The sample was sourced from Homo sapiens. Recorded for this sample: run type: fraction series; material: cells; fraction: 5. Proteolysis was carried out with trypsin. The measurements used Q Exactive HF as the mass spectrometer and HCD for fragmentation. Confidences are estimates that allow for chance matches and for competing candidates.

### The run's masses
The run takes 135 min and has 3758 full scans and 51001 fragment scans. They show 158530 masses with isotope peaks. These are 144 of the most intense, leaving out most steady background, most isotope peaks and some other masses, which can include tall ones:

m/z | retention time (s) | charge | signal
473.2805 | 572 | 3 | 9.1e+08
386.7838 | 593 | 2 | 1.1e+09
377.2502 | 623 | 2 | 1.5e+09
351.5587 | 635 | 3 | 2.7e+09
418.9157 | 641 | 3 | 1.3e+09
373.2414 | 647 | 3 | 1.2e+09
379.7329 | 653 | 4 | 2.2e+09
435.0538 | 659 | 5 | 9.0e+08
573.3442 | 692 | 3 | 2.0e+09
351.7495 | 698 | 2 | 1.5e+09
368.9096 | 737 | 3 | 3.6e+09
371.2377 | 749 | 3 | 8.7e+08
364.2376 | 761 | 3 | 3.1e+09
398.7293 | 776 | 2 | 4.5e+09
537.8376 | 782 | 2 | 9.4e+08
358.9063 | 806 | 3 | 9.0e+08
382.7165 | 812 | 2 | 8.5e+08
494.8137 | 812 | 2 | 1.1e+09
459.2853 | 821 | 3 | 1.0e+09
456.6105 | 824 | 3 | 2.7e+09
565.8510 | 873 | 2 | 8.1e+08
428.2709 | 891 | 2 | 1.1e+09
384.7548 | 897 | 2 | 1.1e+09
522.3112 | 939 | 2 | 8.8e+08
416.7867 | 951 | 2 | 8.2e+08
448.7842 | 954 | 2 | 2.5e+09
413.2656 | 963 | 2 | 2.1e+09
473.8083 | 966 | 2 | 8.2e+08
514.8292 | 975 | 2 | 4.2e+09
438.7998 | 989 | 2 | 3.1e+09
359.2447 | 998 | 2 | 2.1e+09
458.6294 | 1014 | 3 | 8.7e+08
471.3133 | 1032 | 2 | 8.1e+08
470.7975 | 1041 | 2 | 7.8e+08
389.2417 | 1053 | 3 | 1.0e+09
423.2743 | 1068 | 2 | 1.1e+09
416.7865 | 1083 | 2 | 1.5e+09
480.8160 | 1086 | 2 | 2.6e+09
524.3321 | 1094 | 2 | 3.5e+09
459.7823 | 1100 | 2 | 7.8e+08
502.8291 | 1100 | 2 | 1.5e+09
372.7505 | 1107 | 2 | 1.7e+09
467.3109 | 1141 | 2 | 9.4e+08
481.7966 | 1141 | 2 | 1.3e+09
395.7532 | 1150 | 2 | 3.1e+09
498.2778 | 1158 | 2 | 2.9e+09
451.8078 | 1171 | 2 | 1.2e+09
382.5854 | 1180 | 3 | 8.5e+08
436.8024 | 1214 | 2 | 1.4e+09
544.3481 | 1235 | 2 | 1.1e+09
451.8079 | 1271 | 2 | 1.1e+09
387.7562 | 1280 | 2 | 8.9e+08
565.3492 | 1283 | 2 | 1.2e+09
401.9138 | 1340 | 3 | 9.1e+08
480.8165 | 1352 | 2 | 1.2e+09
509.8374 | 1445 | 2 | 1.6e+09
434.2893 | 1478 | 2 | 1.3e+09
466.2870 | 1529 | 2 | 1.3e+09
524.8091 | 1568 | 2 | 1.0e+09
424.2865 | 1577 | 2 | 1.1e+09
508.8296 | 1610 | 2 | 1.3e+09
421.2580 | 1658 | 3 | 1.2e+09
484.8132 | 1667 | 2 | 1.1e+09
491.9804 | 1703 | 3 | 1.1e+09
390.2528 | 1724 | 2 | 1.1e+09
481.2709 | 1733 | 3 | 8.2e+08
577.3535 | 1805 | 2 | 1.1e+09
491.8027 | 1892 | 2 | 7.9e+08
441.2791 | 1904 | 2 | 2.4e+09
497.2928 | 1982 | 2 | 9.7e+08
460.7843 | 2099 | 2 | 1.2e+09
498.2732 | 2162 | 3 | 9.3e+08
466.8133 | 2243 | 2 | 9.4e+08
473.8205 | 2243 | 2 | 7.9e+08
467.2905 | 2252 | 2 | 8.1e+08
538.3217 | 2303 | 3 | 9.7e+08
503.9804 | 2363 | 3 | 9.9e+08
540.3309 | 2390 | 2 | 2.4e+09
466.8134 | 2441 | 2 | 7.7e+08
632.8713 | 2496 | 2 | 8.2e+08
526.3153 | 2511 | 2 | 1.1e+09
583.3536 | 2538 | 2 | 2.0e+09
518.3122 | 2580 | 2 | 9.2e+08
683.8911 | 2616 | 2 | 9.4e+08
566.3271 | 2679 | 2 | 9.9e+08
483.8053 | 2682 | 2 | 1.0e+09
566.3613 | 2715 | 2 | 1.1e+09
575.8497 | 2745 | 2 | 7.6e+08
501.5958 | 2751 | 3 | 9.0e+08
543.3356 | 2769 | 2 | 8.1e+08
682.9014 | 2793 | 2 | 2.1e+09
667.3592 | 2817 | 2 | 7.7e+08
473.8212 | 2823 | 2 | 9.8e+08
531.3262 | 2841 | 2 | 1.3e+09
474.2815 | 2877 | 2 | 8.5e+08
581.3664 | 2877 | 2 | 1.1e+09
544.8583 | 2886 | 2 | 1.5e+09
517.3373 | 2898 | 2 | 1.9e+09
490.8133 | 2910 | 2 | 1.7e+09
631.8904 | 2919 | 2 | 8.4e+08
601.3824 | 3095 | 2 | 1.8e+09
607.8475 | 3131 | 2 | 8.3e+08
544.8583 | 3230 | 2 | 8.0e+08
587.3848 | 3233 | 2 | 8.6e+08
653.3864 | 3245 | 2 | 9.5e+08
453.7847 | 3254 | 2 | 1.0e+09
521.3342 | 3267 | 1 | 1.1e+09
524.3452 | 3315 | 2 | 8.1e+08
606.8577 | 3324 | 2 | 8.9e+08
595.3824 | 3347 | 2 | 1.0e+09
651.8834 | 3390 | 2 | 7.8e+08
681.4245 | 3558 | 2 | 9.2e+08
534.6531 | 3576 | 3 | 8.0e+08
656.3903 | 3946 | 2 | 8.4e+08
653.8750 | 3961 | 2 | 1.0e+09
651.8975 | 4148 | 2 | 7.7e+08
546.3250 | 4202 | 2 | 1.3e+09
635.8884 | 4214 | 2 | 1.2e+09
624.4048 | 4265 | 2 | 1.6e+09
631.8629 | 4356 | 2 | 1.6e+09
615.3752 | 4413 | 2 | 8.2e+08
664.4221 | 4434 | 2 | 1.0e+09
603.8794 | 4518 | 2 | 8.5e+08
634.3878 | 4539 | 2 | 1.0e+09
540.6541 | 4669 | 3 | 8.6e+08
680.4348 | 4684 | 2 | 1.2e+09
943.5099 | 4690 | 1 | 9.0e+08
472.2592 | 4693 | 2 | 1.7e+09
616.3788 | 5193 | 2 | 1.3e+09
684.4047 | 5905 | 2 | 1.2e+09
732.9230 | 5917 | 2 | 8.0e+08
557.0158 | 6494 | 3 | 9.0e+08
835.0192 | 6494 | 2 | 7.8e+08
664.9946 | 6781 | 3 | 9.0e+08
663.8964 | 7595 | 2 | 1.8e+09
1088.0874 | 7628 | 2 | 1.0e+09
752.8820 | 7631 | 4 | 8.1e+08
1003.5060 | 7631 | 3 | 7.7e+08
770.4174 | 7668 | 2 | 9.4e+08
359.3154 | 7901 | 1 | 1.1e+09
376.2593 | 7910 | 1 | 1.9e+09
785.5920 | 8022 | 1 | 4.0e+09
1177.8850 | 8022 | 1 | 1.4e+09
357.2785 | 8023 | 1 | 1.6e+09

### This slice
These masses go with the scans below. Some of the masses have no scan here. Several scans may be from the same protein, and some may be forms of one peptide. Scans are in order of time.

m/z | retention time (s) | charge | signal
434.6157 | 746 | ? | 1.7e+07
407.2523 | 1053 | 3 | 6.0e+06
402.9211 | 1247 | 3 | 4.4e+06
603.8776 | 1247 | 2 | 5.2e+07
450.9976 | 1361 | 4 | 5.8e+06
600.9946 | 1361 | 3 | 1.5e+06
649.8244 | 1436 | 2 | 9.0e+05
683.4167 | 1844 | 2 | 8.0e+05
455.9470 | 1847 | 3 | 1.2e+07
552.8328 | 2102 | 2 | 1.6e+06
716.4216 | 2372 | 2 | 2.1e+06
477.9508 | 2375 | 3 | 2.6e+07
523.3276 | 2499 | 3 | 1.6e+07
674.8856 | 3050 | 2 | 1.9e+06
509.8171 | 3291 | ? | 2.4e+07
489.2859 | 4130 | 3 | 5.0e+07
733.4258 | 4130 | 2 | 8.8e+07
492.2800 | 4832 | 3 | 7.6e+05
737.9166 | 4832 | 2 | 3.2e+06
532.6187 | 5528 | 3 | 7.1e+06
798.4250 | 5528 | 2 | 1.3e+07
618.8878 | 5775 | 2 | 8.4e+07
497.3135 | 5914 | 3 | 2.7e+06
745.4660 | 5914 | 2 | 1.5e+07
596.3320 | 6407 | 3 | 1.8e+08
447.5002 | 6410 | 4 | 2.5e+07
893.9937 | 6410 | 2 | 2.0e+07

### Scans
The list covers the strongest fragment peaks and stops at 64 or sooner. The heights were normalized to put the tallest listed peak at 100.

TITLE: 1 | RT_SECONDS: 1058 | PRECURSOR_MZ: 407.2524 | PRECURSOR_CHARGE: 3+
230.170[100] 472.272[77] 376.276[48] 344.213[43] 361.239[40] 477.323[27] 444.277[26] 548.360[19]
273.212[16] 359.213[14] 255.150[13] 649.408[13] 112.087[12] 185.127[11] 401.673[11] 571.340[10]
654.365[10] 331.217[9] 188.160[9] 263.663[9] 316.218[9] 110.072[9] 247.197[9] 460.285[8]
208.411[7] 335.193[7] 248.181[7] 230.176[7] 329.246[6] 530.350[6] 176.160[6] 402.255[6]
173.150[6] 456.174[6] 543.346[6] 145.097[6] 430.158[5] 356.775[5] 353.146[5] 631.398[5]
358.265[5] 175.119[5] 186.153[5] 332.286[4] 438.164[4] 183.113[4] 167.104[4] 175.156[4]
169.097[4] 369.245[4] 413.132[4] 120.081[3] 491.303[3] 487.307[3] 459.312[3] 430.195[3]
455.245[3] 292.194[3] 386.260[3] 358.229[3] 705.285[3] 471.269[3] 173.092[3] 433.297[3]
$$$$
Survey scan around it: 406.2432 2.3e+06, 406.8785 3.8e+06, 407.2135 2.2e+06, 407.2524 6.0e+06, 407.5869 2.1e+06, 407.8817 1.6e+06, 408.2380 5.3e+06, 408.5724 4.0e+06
Fragment assignments: 145.097 -> internal TA-CO, 173.092 -> internal TA, 230.170 -> intact tag, 316.218 -> a1, 344.213 -> b1, 358.265 -> y1-H2O, 376.276 -> y1, 444.277 -> a2, 455.245 -> b2-NH3, 459.312 -> y2-H2O, 472.272 -> b2, 477.323 -> y2, 530.350 -> y3-H2O, 543.346 -> a3, 548.360 -> y3, 571.340 -> b3, 631.398 -> y4-H2O, 649.408 -> y4
Best candidate: (tmt)-NQVTATK(tmt), probability 0.99

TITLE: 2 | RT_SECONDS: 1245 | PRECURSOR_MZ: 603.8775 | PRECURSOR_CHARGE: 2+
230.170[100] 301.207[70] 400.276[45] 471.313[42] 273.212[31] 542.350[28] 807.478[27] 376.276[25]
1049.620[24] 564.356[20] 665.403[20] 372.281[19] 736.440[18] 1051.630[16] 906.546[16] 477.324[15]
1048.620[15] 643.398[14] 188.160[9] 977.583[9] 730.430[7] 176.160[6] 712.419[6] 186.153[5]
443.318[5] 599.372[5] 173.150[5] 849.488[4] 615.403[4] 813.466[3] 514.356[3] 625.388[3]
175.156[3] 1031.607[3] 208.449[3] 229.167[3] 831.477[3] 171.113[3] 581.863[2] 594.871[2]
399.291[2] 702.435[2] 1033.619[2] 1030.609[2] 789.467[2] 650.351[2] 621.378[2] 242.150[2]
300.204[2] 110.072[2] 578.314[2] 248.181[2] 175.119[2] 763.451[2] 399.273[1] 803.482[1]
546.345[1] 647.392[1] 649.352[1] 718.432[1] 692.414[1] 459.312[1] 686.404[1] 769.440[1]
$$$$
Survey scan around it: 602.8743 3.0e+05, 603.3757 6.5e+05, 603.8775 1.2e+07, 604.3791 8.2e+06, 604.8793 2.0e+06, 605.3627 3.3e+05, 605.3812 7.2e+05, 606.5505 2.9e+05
Fragment assignments: 171.113 -> internal VA, 230.170 -> intact tag, 242.150 -> internal VAA, 273.212 -> a1, 301.207 -> b1, 372.281 -> a2, 376.276 -> y1, 400.276 -> b2, 443.318 -> a3, 459.312 -> y2-H2O, 471.313 -> b3, 477.324 -> y2, 514.356 -> a4, 542.350 -> b4, 546.345 -> y3-H2O, 564.356 -> y3, 594.871 -> prec-H2O²⁺, 615.403 -> a5, 625.388 -> b5-H2O, 643.398 -> b5, 647.392 -> y4-H2O, 665.403 -> y4, 702.435 -> a6, 712.419 -> b6-H2O, 718.432 -> y5-H2O, 730.430 -> b6, 736.440 -> y5, 789.467 -> y6-H2O, 803.482 -> a7, 807.478 -> y6, 813.466 -> b7-H2O, 831.477 -> b7, 906.546 -> y7
Best candidate: (tmt)-AVAATSTK(tmt), probability 0.99

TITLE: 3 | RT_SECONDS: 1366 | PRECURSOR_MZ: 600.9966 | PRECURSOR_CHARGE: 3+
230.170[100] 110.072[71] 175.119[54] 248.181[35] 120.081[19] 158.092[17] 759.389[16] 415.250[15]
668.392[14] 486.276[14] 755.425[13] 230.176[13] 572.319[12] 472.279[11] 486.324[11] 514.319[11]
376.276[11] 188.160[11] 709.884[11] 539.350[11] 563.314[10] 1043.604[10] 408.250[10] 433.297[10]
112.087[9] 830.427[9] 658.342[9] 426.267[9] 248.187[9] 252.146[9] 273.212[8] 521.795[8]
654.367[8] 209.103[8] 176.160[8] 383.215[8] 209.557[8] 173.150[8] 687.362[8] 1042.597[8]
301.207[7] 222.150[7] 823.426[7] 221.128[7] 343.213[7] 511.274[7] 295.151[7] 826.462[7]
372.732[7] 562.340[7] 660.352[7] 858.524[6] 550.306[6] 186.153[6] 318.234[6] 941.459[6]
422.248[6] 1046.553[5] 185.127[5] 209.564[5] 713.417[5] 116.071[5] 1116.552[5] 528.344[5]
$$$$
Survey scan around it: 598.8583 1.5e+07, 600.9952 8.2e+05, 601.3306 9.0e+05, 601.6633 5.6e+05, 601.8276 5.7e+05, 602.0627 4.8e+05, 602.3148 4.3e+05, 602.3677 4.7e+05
Fragment assignments: 110.072 -> immonium H, 112.087 -> immonium R-NH3, 120.081 -> immonium F, 158.092 -> y1-NH3, 175.119 -> y1, 209.103 -> internal AH, 222.150 -> b2²⁺, 230.170 -> intact tag, 295.151 -> y2-NH3, 343.213 -> b4²⁺, 383.215 -> y3, 422.248 -> b6²⁺, 426.267 -> b2-NH3, 486.276 -> b7²⁺, 511.274 -> y4, 521.795 -> b8²⁺, 539.350 -> b3-NH3, 563.314 -> b9-H2O²⁺, 572.319 -> b9²⁺, 658.342 -> y5, 668.392 -> b4-NH3, 709.884 -> b11²⁺, 755.425 -> b5-NH3, 759.389 -> y6, 826.462 -> b6-NH3, 830.427 -> y7, 941.459 -> y8-NH3, 1116.552 -> y10
Best candidate: (tmt)-GRLESAQATFQAHR, probability 0.99

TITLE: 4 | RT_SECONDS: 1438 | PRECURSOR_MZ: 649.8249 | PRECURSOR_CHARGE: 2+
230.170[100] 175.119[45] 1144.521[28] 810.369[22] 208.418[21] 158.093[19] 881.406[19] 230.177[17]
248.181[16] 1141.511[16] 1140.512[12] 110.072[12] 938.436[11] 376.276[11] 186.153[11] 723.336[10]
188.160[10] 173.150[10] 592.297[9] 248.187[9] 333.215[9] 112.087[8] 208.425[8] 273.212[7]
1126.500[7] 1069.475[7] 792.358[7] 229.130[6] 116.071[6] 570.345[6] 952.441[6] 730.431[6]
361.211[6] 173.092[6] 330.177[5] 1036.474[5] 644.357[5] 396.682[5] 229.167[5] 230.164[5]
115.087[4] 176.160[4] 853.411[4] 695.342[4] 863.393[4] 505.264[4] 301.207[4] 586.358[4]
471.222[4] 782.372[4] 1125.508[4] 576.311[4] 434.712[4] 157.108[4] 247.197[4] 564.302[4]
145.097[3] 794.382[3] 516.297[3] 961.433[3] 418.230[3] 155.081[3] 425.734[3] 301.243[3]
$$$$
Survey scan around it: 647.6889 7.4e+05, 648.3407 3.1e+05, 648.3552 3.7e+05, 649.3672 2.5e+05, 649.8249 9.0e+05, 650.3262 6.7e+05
Fragment assignments: 112.087 -> immonium R-NH3, 157.108 -> y1-H2O, 158.093 -> y1-NH3, 175.119 -> y1, 229.130 -> y2-NH3, 230.170 -> intact tag, 330.177 -> y3-NH3, 333.215 -> a1, 361.211 -> b1, 418.230 -> b2, 505.264 -> b3, 564.302 -> a4, 576.311 -> y6, 592.297 -> b4, 695.342 -> a5, 723.336 -> b5, 782.372 -> a6, 792.358 -> b6-H2O, 794.382 -> y8, 810.369 -> b6, 853.411 -> a7, 863.393 -> b7-H2O, 881.406 -> b7, 938.436 -> y10, 952.441 -> b8
Best candidate: (tmt)-MGSSMSAATAR, probability 0.99

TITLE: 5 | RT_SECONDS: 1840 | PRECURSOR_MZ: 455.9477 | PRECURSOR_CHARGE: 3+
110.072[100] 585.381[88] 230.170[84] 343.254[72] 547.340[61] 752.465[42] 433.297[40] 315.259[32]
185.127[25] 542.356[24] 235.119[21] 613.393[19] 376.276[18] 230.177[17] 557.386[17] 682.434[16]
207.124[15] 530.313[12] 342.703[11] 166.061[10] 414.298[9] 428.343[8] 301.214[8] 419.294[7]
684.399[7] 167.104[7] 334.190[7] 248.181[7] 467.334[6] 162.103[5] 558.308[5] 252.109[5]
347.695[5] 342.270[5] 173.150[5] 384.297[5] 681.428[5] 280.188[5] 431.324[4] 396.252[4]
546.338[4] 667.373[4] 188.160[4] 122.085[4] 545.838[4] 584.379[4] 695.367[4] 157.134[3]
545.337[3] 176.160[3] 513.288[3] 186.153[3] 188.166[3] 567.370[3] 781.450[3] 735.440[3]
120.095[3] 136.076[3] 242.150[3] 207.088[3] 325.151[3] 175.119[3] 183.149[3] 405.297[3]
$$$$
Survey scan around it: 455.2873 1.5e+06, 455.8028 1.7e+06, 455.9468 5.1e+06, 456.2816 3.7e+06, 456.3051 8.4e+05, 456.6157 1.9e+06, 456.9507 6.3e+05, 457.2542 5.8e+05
Fragment assignments: 110.072 -> immonium H, 207.124 -> internal PH-CO, 230.170 -> intact tag, 235.119 -> internal PH, 252.109 -> internal HN, 315.259 -> a1, 334.190 -> y4-NH3²⁺, 342.703 -> y4²⁺, 343.254 -> b1, 376.276 -> y1, 428.343 -> a2, 433.297 -> y2, 530.313 -> y3-NH3, 547.340 -> y3, 557.386 -> a3, 567.370 -> b3-H2O, 585.381 -> b3, 667.373 -> y4-NH3, 682.434 -> b4, 684.399 -> y4, 781.450 -> y5
Best candidate: (tmt)-ILEPHNGK(tmt), probability 0.99

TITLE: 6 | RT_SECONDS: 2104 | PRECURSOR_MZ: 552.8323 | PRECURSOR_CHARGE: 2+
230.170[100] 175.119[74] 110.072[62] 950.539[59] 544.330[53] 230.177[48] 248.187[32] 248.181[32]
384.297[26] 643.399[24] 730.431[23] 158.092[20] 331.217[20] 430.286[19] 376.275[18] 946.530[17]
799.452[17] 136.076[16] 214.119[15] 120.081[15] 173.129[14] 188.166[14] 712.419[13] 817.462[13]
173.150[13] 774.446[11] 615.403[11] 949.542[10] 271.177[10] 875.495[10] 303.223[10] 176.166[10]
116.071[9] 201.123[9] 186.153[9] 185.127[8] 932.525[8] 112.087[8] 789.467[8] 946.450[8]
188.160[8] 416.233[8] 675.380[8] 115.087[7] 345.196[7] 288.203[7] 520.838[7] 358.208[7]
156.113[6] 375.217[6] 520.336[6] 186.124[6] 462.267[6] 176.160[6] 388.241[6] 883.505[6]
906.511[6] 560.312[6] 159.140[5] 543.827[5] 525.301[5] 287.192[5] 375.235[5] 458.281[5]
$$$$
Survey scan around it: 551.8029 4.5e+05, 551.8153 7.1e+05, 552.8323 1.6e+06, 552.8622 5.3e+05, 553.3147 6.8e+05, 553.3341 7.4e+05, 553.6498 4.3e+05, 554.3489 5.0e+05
Fragment assignments: 112.087 -> immonium R-NH3, 158.092 -> y1-NH3, 175.119 -> y1, 230.170 -> intact tag, 271.177 -> y2-NH3, 288.203 -> y2, 303.223 -> a1, 331.217 -> b1, 358.208 -> y3-NH3, 375.235 -> y3, 430.286 -> b2, 462.267 -> y4, 543.827 -> prec-H2O²⁺, 544.330 -> b3, 615.403 -> a4, 643.399 -> b4, 675.380 -> y6, 712.419 -> b5-H2O, 730.431 -> b5, 774.446 -> y7, 789.467 -> a6, 799.452 -> b6-H2O, 817.462 -> b6
Best candidate: (tmt)-TVNVSSIR, probability 0.99

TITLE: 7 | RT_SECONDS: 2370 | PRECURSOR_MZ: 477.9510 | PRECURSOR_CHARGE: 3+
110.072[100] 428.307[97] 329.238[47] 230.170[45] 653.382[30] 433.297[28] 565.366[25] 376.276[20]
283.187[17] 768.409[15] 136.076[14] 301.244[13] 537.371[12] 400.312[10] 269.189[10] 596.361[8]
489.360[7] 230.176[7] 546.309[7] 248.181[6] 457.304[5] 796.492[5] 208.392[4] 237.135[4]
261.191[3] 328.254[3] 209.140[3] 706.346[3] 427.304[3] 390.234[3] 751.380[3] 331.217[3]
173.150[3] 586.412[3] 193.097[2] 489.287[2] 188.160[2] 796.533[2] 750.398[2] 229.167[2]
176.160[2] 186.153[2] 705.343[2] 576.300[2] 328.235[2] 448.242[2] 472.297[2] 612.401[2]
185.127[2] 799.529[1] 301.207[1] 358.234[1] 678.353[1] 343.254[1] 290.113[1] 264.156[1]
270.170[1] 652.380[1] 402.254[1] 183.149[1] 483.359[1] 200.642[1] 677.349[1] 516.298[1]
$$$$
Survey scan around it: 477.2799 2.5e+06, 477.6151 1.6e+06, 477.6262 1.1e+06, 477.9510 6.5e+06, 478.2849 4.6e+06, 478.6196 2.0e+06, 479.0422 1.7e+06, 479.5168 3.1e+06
Fragment assignments: 110.072 -> immonium H, 136.076 -> immonium Y, 209.140 -> internal VH-CO, 230.170 -> intact tag, 237.135 -> internal VH, 283.187 -> b3²⁺, 301.244 -> a1, 329.238 -> b1, 376.276 -> y1, 390.234 -> b5²⁺, 400.312 -> a2, 428.307 -> b2, 433.297 -> y2, 537.371 -> a3, 565.366 -> b3, 596.361 -> y3, 653.382 -> y4, 751.380 -> y5-NH3, 768.409 -> y5
Best candidate: (tmt)-VVHVN(deam)GYGK(tmt), probability 0.99

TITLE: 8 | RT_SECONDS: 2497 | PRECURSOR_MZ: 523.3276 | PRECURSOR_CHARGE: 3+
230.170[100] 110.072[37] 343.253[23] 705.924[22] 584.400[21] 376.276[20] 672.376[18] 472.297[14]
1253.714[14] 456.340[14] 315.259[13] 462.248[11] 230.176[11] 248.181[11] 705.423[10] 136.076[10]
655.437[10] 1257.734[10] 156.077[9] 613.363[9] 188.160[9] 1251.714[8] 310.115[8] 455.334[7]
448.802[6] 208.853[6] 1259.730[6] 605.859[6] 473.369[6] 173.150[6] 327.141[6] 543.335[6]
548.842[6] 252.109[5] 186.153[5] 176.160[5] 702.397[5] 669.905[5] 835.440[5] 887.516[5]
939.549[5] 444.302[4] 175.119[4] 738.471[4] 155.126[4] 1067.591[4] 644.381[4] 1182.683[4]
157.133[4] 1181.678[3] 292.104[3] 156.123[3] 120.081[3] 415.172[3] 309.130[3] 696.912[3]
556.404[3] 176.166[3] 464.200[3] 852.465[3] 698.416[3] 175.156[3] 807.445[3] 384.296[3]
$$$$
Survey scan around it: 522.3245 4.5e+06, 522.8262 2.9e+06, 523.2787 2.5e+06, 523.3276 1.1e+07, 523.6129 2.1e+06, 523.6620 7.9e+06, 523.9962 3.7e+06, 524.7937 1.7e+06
Fragment assignments: 136.076 -> immonium Y, 230.170 -> intact tag, 315.259 -> a1, 343.253 -> b1, 376.276 -> y1, 444.302 -> a2, 448.802 -> y3²⁺, 472.297 -> b2, 543.335 -> b3, 548.842 -> y5²⁺, 613.363 -> y6²⁺, 644.381 -> a4, 672.376 -> b4, 807.445 -> a5, 835.440 -> b5
Best candidate: (tmt)-LEAEYK(tmt)K(tmt), probability 0.99

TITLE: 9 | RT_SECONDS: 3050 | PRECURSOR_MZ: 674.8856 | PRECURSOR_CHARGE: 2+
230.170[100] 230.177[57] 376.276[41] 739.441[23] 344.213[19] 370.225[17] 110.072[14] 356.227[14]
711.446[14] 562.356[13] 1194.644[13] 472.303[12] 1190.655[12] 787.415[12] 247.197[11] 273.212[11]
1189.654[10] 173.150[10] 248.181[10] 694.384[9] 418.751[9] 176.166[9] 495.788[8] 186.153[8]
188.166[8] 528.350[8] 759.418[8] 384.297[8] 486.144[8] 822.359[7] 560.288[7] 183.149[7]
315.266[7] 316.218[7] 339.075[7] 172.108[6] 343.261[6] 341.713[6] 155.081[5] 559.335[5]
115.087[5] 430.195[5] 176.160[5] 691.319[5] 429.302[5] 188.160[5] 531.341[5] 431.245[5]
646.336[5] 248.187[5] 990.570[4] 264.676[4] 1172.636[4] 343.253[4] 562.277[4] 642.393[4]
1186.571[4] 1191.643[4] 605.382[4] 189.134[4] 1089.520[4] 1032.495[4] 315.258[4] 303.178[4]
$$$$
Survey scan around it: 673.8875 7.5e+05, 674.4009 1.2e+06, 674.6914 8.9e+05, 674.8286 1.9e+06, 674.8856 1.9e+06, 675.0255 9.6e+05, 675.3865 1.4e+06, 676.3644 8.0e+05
Fragment assignments: 230.170 -> intact tag, 316.218 -> a1, 344.213 -> b1, 376.276 -> y1, 431.245 -> b2, 560.288 -> b3, 562.356 -> y2, 759.418 -> a5, 787.415 -> b5
Best candidate: (tmt)-NSENLWK(tmt), probability 0.90

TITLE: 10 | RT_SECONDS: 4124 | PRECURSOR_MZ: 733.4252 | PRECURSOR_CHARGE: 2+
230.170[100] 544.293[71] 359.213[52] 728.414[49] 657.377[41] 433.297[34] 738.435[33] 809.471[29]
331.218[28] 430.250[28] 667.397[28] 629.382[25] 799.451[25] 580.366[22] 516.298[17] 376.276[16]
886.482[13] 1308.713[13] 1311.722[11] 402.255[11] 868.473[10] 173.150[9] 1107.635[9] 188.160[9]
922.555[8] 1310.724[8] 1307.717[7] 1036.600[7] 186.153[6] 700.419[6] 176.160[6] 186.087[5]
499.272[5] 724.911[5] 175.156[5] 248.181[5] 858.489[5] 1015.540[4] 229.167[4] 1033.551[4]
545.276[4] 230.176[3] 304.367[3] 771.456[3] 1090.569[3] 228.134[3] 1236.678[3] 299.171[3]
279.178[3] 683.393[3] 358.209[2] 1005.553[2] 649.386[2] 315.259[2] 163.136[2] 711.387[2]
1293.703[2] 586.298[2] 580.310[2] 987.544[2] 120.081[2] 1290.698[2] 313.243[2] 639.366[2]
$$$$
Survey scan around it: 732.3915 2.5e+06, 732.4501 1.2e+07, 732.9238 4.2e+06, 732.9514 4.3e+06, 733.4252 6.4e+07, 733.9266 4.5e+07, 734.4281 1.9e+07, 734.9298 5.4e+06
Fragment assignments: 120.081 -> immonium F, 186.087 -> internal AN, 228.134 -> internal NL, 230.170 -> intact tag, 299.171 -> internal ANL, 331.218 -> a1, 359.213 -> b1, 376.276 -> y1, 402.255 -> a2, 430.250 -> b2, 433.297 -> y2, 516.298 -> a3, 544.293 -> b3, 580.366 -> y3, 629.382 -> a4, 639.366 -> b4-H2O, 649.386 -> y4-H2O, 657.377 -> b4, 667.397 -> y4, 700.419 -> a5, 711.387 -> b5-NH3, 724.911 -> prec-NH3²⁺, 728.414 -> b5, 738.435 -> y5, 771.456 -> a6, 799.451 -> b6, 809.471 -> y6, 858.489 -> a7, 868.473 -> b7-H2O, 886.482 -> b7, 922.555 -> y7, 1005.553 -> a8, 1015.540 -> b8-H2O, 1033.551 -> b8, 1036.600 -> y8, 1090.569 -> b9, 1107.635 -> y9
Best candidate: (tmt)-EANLAASFGK(tmt), probability 0.99

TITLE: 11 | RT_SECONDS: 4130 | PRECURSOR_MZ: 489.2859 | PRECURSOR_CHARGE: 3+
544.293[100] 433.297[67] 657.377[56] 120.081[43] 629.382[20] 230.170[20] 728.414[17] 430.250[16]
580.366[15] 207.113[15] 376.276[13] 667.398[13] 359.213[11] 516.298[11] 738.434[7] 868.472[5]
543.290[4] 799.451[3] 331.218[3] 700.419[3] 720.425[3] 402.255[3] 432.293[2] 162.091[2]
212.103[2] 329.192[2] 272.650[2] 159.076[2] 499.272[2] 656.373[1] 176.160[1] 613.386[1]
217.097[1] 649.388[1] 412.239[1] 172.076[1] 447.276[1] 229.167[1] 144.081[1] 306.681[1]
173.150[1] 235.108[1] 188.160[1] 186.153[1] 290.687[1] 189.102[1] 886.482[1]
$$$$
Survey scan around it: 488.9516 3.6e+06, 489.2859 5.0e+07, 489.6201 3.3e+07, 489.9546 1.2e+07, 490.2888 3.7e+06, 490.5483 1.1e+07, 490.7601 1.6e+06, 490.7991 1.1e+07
Same neutral mass as scan 10, at another charge and at about the same time. The peaks in common include scan 10's b5, b6, b7, y1, y2, y3, y4 and y5.
Fragment assignments: 120.081 -> immonium F, 159.076 -> internal AS, 207.113 -> internal SF-CO, 217.097 -> internal SF-H2O, 230.170 -> intact tag, 235.108 -> internal SF, 290.687 -> y3²⁺, 331.218 -> a1, 359.213 -> b1, 376.276 -> y1, 402.255 -> a2, 412.239 -> b2-H2O, 430.250 -> b2, 433.297 -> y2, 516.298 -> a3, 544.293 -> b3, 580.366 -> y3, 629.382 -> a4, 649.388 -> y4-H2O, 657.377 -> b4, 667.398 -> y4, 700.419 -> a5, 720.425 -> y5-H2O, 728.414 -> b5, 738.434 -> y5, 799.451 -> b6, 868.472 -> b7-H2O, 886.482 -> b7
Best candidate: (tmt)-EANLAASFGK(tmt), probability 0.99

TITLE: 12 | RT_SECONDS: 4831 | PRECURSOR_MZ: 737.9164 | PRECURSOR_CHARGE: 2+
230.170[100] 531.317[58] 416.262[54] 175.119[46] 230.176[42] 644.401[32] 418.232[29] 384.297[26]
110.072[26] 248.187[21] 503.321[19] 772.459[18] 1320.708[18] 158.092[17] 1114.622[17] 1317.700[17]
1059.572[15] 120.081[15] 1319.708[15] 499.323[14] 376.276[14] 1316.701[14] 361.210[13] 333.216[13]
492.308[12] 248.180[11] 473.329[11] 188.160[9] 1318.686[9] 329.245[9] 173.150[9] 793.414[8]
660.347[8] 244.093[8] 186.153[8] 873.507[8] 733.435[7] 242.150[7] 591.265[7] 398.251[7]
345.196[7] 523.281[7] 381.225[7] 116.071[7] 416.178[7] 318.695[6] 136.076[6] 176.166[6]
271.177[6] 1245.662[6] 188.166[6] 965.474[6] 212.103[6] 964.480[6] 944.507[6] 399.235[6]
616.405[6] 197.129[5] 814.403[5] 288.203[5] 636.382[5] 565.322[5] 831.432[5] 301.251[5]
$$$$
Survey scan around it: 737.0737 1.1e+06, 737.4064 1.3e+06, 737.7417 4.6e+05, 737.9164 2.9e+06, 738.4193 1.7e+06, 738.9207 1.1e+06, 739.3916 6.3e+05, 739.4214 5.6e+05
Fragment assignments: 158.092 -> y1-NH3, 175.119 -> y1, 230.170 -> intact tag, 242.150 -> internal IQ, 244.093 -> internal DQ, 271.177 -> y2-NH3, 288.203 -> y2, 333.216 -> a1, 361.210 -> b1, 398.251 -> y3-H2O, 399.235 -> y3-NH3, 416.178 -> internal QTAD, 416.262 -> y3, 418.232 -> b2, 503.321 -> a3, 531.317 -> b3, 616.405 -> a4, 644.401 -> b4, 772.459 -> b5, 814.403 -> y7-NH3, 831.432 -> y7, 873.507 -> b6, 1059.572 -> b8, 1114.622 -> y10
Best candidate: (tmt)-MGLIQTADQLR, probability 0.99

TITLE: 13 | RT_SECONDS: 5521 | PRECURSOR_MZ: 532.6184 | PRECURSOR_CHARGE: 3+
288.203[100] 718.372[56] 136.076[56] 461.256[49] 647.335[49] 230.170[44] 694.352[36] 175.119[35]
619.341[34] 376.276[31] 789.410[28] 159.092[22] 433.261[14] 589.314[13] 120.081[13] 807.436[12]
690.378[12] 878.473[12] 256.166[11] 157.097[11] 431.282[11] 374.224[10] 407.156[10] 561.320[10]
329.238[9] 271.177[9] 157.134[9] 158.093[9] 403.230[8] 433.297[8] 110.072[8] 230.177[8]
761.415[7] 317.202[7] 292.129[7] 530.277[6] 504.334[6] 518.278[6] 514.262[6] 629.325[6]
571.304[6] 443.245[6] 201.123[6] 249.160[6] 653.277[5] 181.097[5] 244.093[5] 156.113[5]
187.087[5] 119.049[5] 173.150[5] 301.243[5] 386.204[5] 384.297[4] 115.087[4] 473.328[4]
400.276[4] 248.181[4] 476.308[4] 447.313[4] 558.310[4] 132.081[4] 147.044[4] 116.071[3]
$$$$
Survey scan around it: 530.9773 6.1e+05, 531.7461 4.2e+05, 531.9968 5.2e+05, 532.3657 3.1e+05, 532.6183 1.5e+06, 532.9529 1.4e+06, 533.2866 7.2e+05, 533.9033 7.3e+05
Fragment assignments: 136.076 -> immonium Y, 158.093 -> y1-NH3, 159.092 -> immonium W, 175.119 -> y1, 230.170 -> intact tag, 244.093 -> internal QD, 256.166 -> internal AAI, 271.177 -> y2-NH3, 288.203 -> y2, 292.129 -> internal YQ, 317.202 -> b1, 374.224 -> b2, 386.204 -> y3-NH3, 403.230 -> y3, 407.156 -> internal YQD, 433.261 -> a3, 443.245 -> b3-H2O, 461.256 -> b3, 514.262 -> y4-NH3, 619.341 -> a4, 629.325 -> b4-H2O, 647.335 -> b4, 690.378 -> a5, 694.352 -> y5, 718.372 -> b5, 761.415 -> a6, 789.410 -> b6, 807.436 -> y6, 878.473 -> y7
Best candidate: (tmt)-SGSWAAIYQDIR, probability 0.99

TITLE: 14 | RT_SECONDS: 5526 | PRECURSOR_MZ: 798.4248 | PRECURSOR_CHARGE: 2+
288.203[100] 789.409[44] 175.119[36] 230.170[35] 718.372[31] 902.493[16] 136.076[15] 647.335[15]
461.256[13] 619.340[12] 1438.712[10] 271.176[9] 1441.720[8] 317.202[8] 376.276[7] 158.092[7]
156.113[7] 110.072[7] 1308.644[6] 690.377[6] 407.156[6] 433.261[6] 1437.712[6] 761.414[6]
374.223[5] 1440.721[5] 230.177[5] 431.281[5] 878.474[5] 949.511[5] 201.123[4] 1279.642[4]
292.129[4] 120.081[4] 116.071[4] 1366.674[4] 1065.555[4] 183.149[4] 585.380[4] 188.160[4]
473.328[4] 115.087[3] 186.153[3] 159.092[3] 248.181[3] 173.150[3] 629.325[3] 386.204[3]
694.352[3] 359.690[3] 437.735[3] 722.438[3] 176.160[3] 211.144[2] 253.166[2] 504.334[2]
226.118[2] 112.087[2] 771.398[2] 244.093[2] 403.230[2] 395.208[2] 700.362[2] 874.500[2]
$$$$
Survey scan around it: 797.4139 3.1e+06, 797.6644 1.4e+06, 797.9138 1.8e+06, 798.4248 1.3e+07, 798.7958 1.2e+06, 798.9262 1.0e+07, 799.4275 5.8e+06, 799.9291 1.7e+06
The same neutral mass as scan 13, at another charge and at about the same time. Shared peaks include scan 13's b4, b5, b6, y1, y2, y3, y5 and y7.
Fragment assignments: 112.087 -> immonium R-NH3, 136.076 -> immonium Y, 158.092 -> y1-NH3, 159.092 -> immonium W, 175.119 -> y1, 230.170 -> intact tag, 244.093 -> internal QD, 271.176 -> y2-NH3, 288.203 -> y2, 292.129 -> internal YQ, 317.202 -> b1, 374.223 -> b2, 386.204 -> y3-NH3, 403.230 -> y3, 407.156 -> internal YQD, 433.261 -> a3, 461.256 -> b3, 619.340 -> a4, 629.325 -> b4-H2O, 647.335 -> b4, 690.377 -> a5, 694.352 -> y5, 700.362 -> b5-H2O, 718.372 -> b5, 761.414 -> a6, 771.398 -> b6-H2O, 789.409 -> b6, 874.500 -> a7, 878.474 -> y7, 902.493 -> b7, 949.511 -> y8, 1065.555 -> b8, 1279.642 -> y11, 1308.644 -> b10
Best candidate: (tmt)-SGSWAAIYQDIR, probability 0.99

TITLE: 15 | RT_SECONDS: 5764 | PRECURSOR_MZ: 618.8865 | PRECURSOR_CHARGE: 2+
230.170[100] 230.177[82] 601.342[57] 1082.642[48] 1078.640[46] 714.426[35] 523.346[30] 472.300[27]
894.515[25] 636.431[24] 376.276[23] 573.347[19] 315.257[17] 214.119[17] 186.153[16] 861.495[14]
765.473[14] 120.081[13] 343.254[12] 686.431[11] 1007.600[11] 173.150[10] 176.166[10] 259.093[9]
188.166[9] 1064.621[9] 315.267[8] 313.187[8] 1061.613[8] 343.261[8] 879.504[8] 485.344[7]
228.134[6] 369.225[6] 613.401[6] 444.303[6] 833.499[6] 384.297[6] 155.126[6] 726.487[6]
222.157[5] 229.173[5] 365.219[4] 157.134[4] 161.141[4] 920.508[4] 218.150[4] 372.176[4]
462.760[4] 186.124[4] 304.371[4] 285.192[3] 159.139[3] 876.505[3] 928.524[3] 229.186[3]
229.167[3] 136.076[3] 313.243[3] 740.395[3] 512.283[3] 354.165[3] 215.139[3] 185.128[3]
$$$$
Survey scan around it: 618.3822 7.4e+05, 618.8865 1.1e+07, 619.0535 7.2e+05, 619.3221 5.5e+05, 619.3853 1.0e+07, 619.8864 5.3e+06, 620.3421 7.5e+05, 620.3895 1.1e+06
Fragment assignments: none
Best candidate: no confident match

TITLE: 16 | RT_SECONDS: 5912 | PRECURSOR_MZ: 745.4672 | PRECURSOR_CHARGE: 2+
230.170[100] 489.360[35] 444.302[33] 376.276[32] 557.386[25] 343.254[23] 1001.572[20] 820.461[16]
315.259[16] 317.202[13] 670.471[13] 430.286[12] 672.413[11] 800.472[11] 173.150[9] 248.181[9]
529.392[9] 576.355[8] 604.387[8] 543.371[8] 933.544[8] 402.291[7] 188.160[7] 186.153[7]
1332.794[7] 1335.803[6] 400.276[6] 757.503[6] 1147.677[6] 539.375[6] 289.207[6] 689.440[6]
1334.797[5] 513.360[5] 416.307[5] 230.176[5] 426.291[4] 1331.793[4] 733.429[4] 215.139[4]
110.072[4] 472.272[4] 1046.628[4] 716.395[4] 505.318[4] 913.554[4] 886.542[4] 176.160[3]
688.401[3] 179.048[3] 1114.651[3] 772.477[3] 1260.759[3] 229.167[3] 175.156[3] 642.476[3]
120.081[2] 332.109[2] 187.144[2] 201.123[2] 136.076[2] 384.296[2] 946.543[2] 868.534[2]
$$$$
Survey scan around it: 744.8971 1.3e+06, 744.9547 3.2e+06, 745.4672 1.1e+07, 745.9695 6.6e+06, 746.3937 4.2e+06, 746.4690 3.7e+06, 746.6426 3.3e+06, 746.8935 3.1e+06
Fragment assignments: 187.144 -> internal TL-CO, 201.123 -> internal IS, 215.139 -> internal TL, 230.170 -> intact tag, 315.259 -> a1, 332.109 -> internal SED, 343.254 -> b1, 376.276 -> y1, 416.307 -> a2, 426.291 -> b2-H2O, 444.302 -> b2, 489.360 -> y2, 529.392 -> a3, 539.375 -> b3-H2O, 557.386 -> b3, 604.387 -> y3, 642.476 -> a4, 670.471 -> b4, 733.429 -> y4, 757.503 -> b5, 820.461 -> y5, 868.534 -> b6-H2O, 886.542 -> b6, 933.544 -> y6, 1001.572 -> b7, 1046.628 -> y7, 1114.651 -> b8, 1147.677 -> y8
Best candidate: (tmt)-LTLISEDIK(tmt), probability 0.99

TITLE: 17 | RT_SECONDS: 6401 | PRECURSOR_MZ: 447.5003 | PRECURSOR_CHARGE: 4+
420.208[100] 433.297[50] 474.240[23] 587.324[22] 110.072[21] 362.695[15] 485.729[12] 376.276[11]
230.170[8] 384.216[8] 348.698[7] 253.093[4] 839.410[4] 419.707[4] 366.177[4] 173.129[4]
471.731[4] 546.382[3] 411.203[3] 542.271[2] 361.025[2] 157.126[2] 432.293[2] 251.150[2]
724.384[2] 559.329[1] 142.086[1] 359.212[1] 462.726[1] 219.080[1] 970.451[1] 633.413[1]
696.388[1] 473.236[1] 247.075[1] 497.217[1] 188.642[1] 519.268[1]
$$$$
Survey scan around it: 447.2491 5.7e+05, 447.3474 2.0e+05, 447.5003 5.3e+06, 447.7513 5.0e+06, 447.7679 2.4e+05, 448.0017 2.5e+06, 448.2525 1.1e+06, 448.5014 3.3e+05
Fragment assignments: 110.072 -> immonium H, 188.642 -> y1²⁺, 219.080 -> internal DM-CO, 230.170 -> intact tag, 247.075 -> internal DM, 251.150 -> internal LH, 253.093 -> internal HD, 359.212 -> b1, 362.695 -> b4²⁺, 366.177 -> internal DLH, 376.276 -> y1, 411.203 -> b5-H2O²⁺, 420.208 -> b5²⁺, 433.297 -> y2, 474.240 -> b2, 485.729 -> b6²⁺, 497.217 -> internal LHDM, 542.271 -> b7²⁺, 546.382 -> y3, 559.329 -> a3, 587.324 -> b3, 633.413 -> y4, 696.388 -> a4, 724.384 -> b4, 839.410 -> b5, 970.451 -> b6
Best candidate: (tmt)-EDLHDMLASLGK(tmt), probability 0.99

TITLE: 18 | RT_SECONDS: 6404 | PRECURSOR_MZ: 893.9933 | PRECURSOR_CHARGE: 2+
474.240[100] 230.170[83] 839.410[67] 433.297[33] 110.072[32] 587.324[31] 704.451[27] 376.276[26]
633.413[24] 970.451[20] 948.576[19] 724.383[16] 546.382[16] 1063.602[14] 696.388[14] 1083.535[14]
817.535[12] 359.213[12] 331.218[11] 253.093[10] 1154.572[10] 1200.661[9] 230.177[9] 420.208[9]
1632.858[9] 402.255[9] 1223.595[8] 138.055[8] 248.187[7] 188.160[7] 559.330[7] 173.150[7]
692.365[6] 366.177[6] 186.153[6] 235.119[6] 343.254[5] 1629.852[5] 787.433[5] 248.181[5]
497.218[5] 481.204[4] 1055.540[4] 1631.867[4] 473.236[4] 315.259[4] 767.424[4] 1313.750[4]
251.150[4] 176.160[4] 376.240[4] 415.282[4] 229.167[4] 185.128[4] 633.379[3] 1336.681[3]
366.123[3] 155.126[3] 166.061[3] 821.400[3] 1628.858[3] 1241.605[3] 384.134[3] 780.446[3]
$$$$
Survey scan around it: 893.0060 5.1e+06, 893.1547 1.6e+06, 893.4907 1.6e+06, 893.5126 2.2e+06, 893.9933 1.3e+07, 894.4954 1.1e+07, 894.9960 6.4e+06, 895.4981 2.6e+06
The same neutral mass as scan 17, in a different charge state and at about the same time. The peaks in common include that scan's b3, b4, b5, b6, y1, y2, y3 and y4.
Fragment assignments: 110.072 -> immonium H, 185.128 -> internal LA, 230.170 -> intact tag, 251.150 -> internal LH, 253.093 -> internal HD, 331.218 -> a1, 359.213 -> b1, 366.177 -> internal DLH, 376.276 -> y1, 384.134 -> internal HDM, 433.297 -> y2, 474.240 -> b2, 481.204 -> internal DLHD, 497.218 -> internal LHDM, 546.382 -> y3, 559.330 -> a3, 587.324 -> b3, 633.413 -> y4, 696.388 -> a4, 704.451 -> y5, 724.383 -> b4, 817.535 -> y6, 821.400 -> b5-H2O, 839.410 -> b5, 948.576 -> y7, 970.451 -> b6, 1055.540 -> a7, 1063.602 -> y8, 1083.535 -> b7, 1154.572 -> b8, 1200.661 -> y9, 1223.595 -> b9-H2O, 1241.605 -> b9, 1313.750 -> y10, 1336.681 -> b10-H2O
Best candidate: (tmt)-EDLHDMLASLGK(tmt), probability 0.99

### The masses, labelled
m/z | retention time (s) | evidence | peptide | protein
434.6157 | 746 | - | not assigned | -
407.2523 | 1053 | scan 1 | (tmt)-NQVTATK(tmt) | DLD
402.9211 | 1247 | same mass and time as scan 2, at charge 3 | (tmt)-AVAATSTK(tmt) | SEC23IP
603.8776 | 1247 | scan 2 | (tmt)-AVAATSTK(tmt) | SEC23IP
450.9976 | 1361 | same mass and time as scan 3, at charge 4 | (tmt)-GRLESAQATFQAHR | ARFIP2
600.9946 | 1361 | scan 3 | (tmt)-GRLESAQATFQAHR | ARFIP2
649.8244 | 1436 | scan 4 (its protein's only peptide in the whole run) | (tmt)-MGSSMSAATAR | STK32C (rests on one peptide)
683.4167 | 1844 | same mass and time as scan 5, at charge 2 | (tmt)-ILEPHNGK(tmt) | PTPN1
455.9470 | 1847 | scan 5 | (tmt)-ILEPHNGK(tmt) | PTPN1
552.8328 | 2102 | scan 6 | (tmt)-TVNVSSIR | CENPI
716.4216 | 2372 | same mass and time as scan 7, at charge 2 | (tmt)-VVHVN(deam)GYGK(tmt) | DLD
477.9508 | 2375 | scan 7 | (tmt)-VVHVN(deam)GYGK(tmt) | DLD
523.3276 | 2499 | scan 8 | (tmt)-LEAEYK(tmt)K(tmt) | SEC23IP
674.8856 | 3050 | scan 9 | (tmt)-NSENLWK(tmt) | CENPI
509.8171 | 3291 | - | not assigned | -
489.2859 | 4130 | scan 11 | (tmt)-EANLAASFGK(tmt) | DLD
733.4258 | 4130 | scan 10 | (tmt)-EANLAASFGK(tmt) | DLD
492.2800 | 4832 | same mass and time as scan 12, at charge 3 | (tmt)-MGLIQTADQLR | PTPN1
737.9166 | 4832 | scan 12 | (tmt)-MGLIQTADQLR | PTPN1
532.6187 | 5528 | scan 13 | (tmt)-SGSWAAIYQDIR | PTPN1
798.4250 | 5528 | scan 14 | (tmt)-SGSWAAIYQDIR | PTPN1
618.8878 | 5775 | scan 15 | not assigned | -
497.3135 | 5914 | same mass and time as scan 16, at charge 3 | (tmt)-LTLISEDIK(tmt) | PTPN1
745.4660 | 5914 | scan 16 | (tmt)-LTLISEDIK(tmt) | PTPN1
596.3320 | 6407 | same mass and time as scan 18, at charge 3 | (tmt)-EDLHDMLASLGK(tmt) | MYL12A (or a close relative)
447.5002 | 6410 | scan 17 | (tmt)-EDLHDMLASLGK(tmt) | MYL12A (or a close relative)
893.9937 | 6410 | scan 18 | (tmt)-EDLHDMLASLGK(tmt) | MYL12A (or a close relative)

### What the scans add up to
- Scans 1, 7, 10 and 11: 3 peptides of Dihydrolipoyl dehydrogenase, mitochondrial (DLD, P09622). These scans cover residues 147-155, 160-166 and 496-505 of its 509 residues.
- Scans 2 and 8: 2 peptides of SEC23-interacting protein (SEC23IP, Q9Y6Y8). These scans cover residues 366-372 and 716-723 of its 1000 residues.
- Scans 5, 12, 13, 14 and 16: 4 peptides of Tyrosine-protein phosphatase non-receptor type 1 (PTPN1, P18031). These scans cover residues 13-24, 142-150, 258-268 and 316-323 of its 435 residues.
- Scans 6 and 9: 2 peptides of Centromere protein I (CENPI, Q92674). These scans cover residues 264-270 and 705-712 of its 756 residues.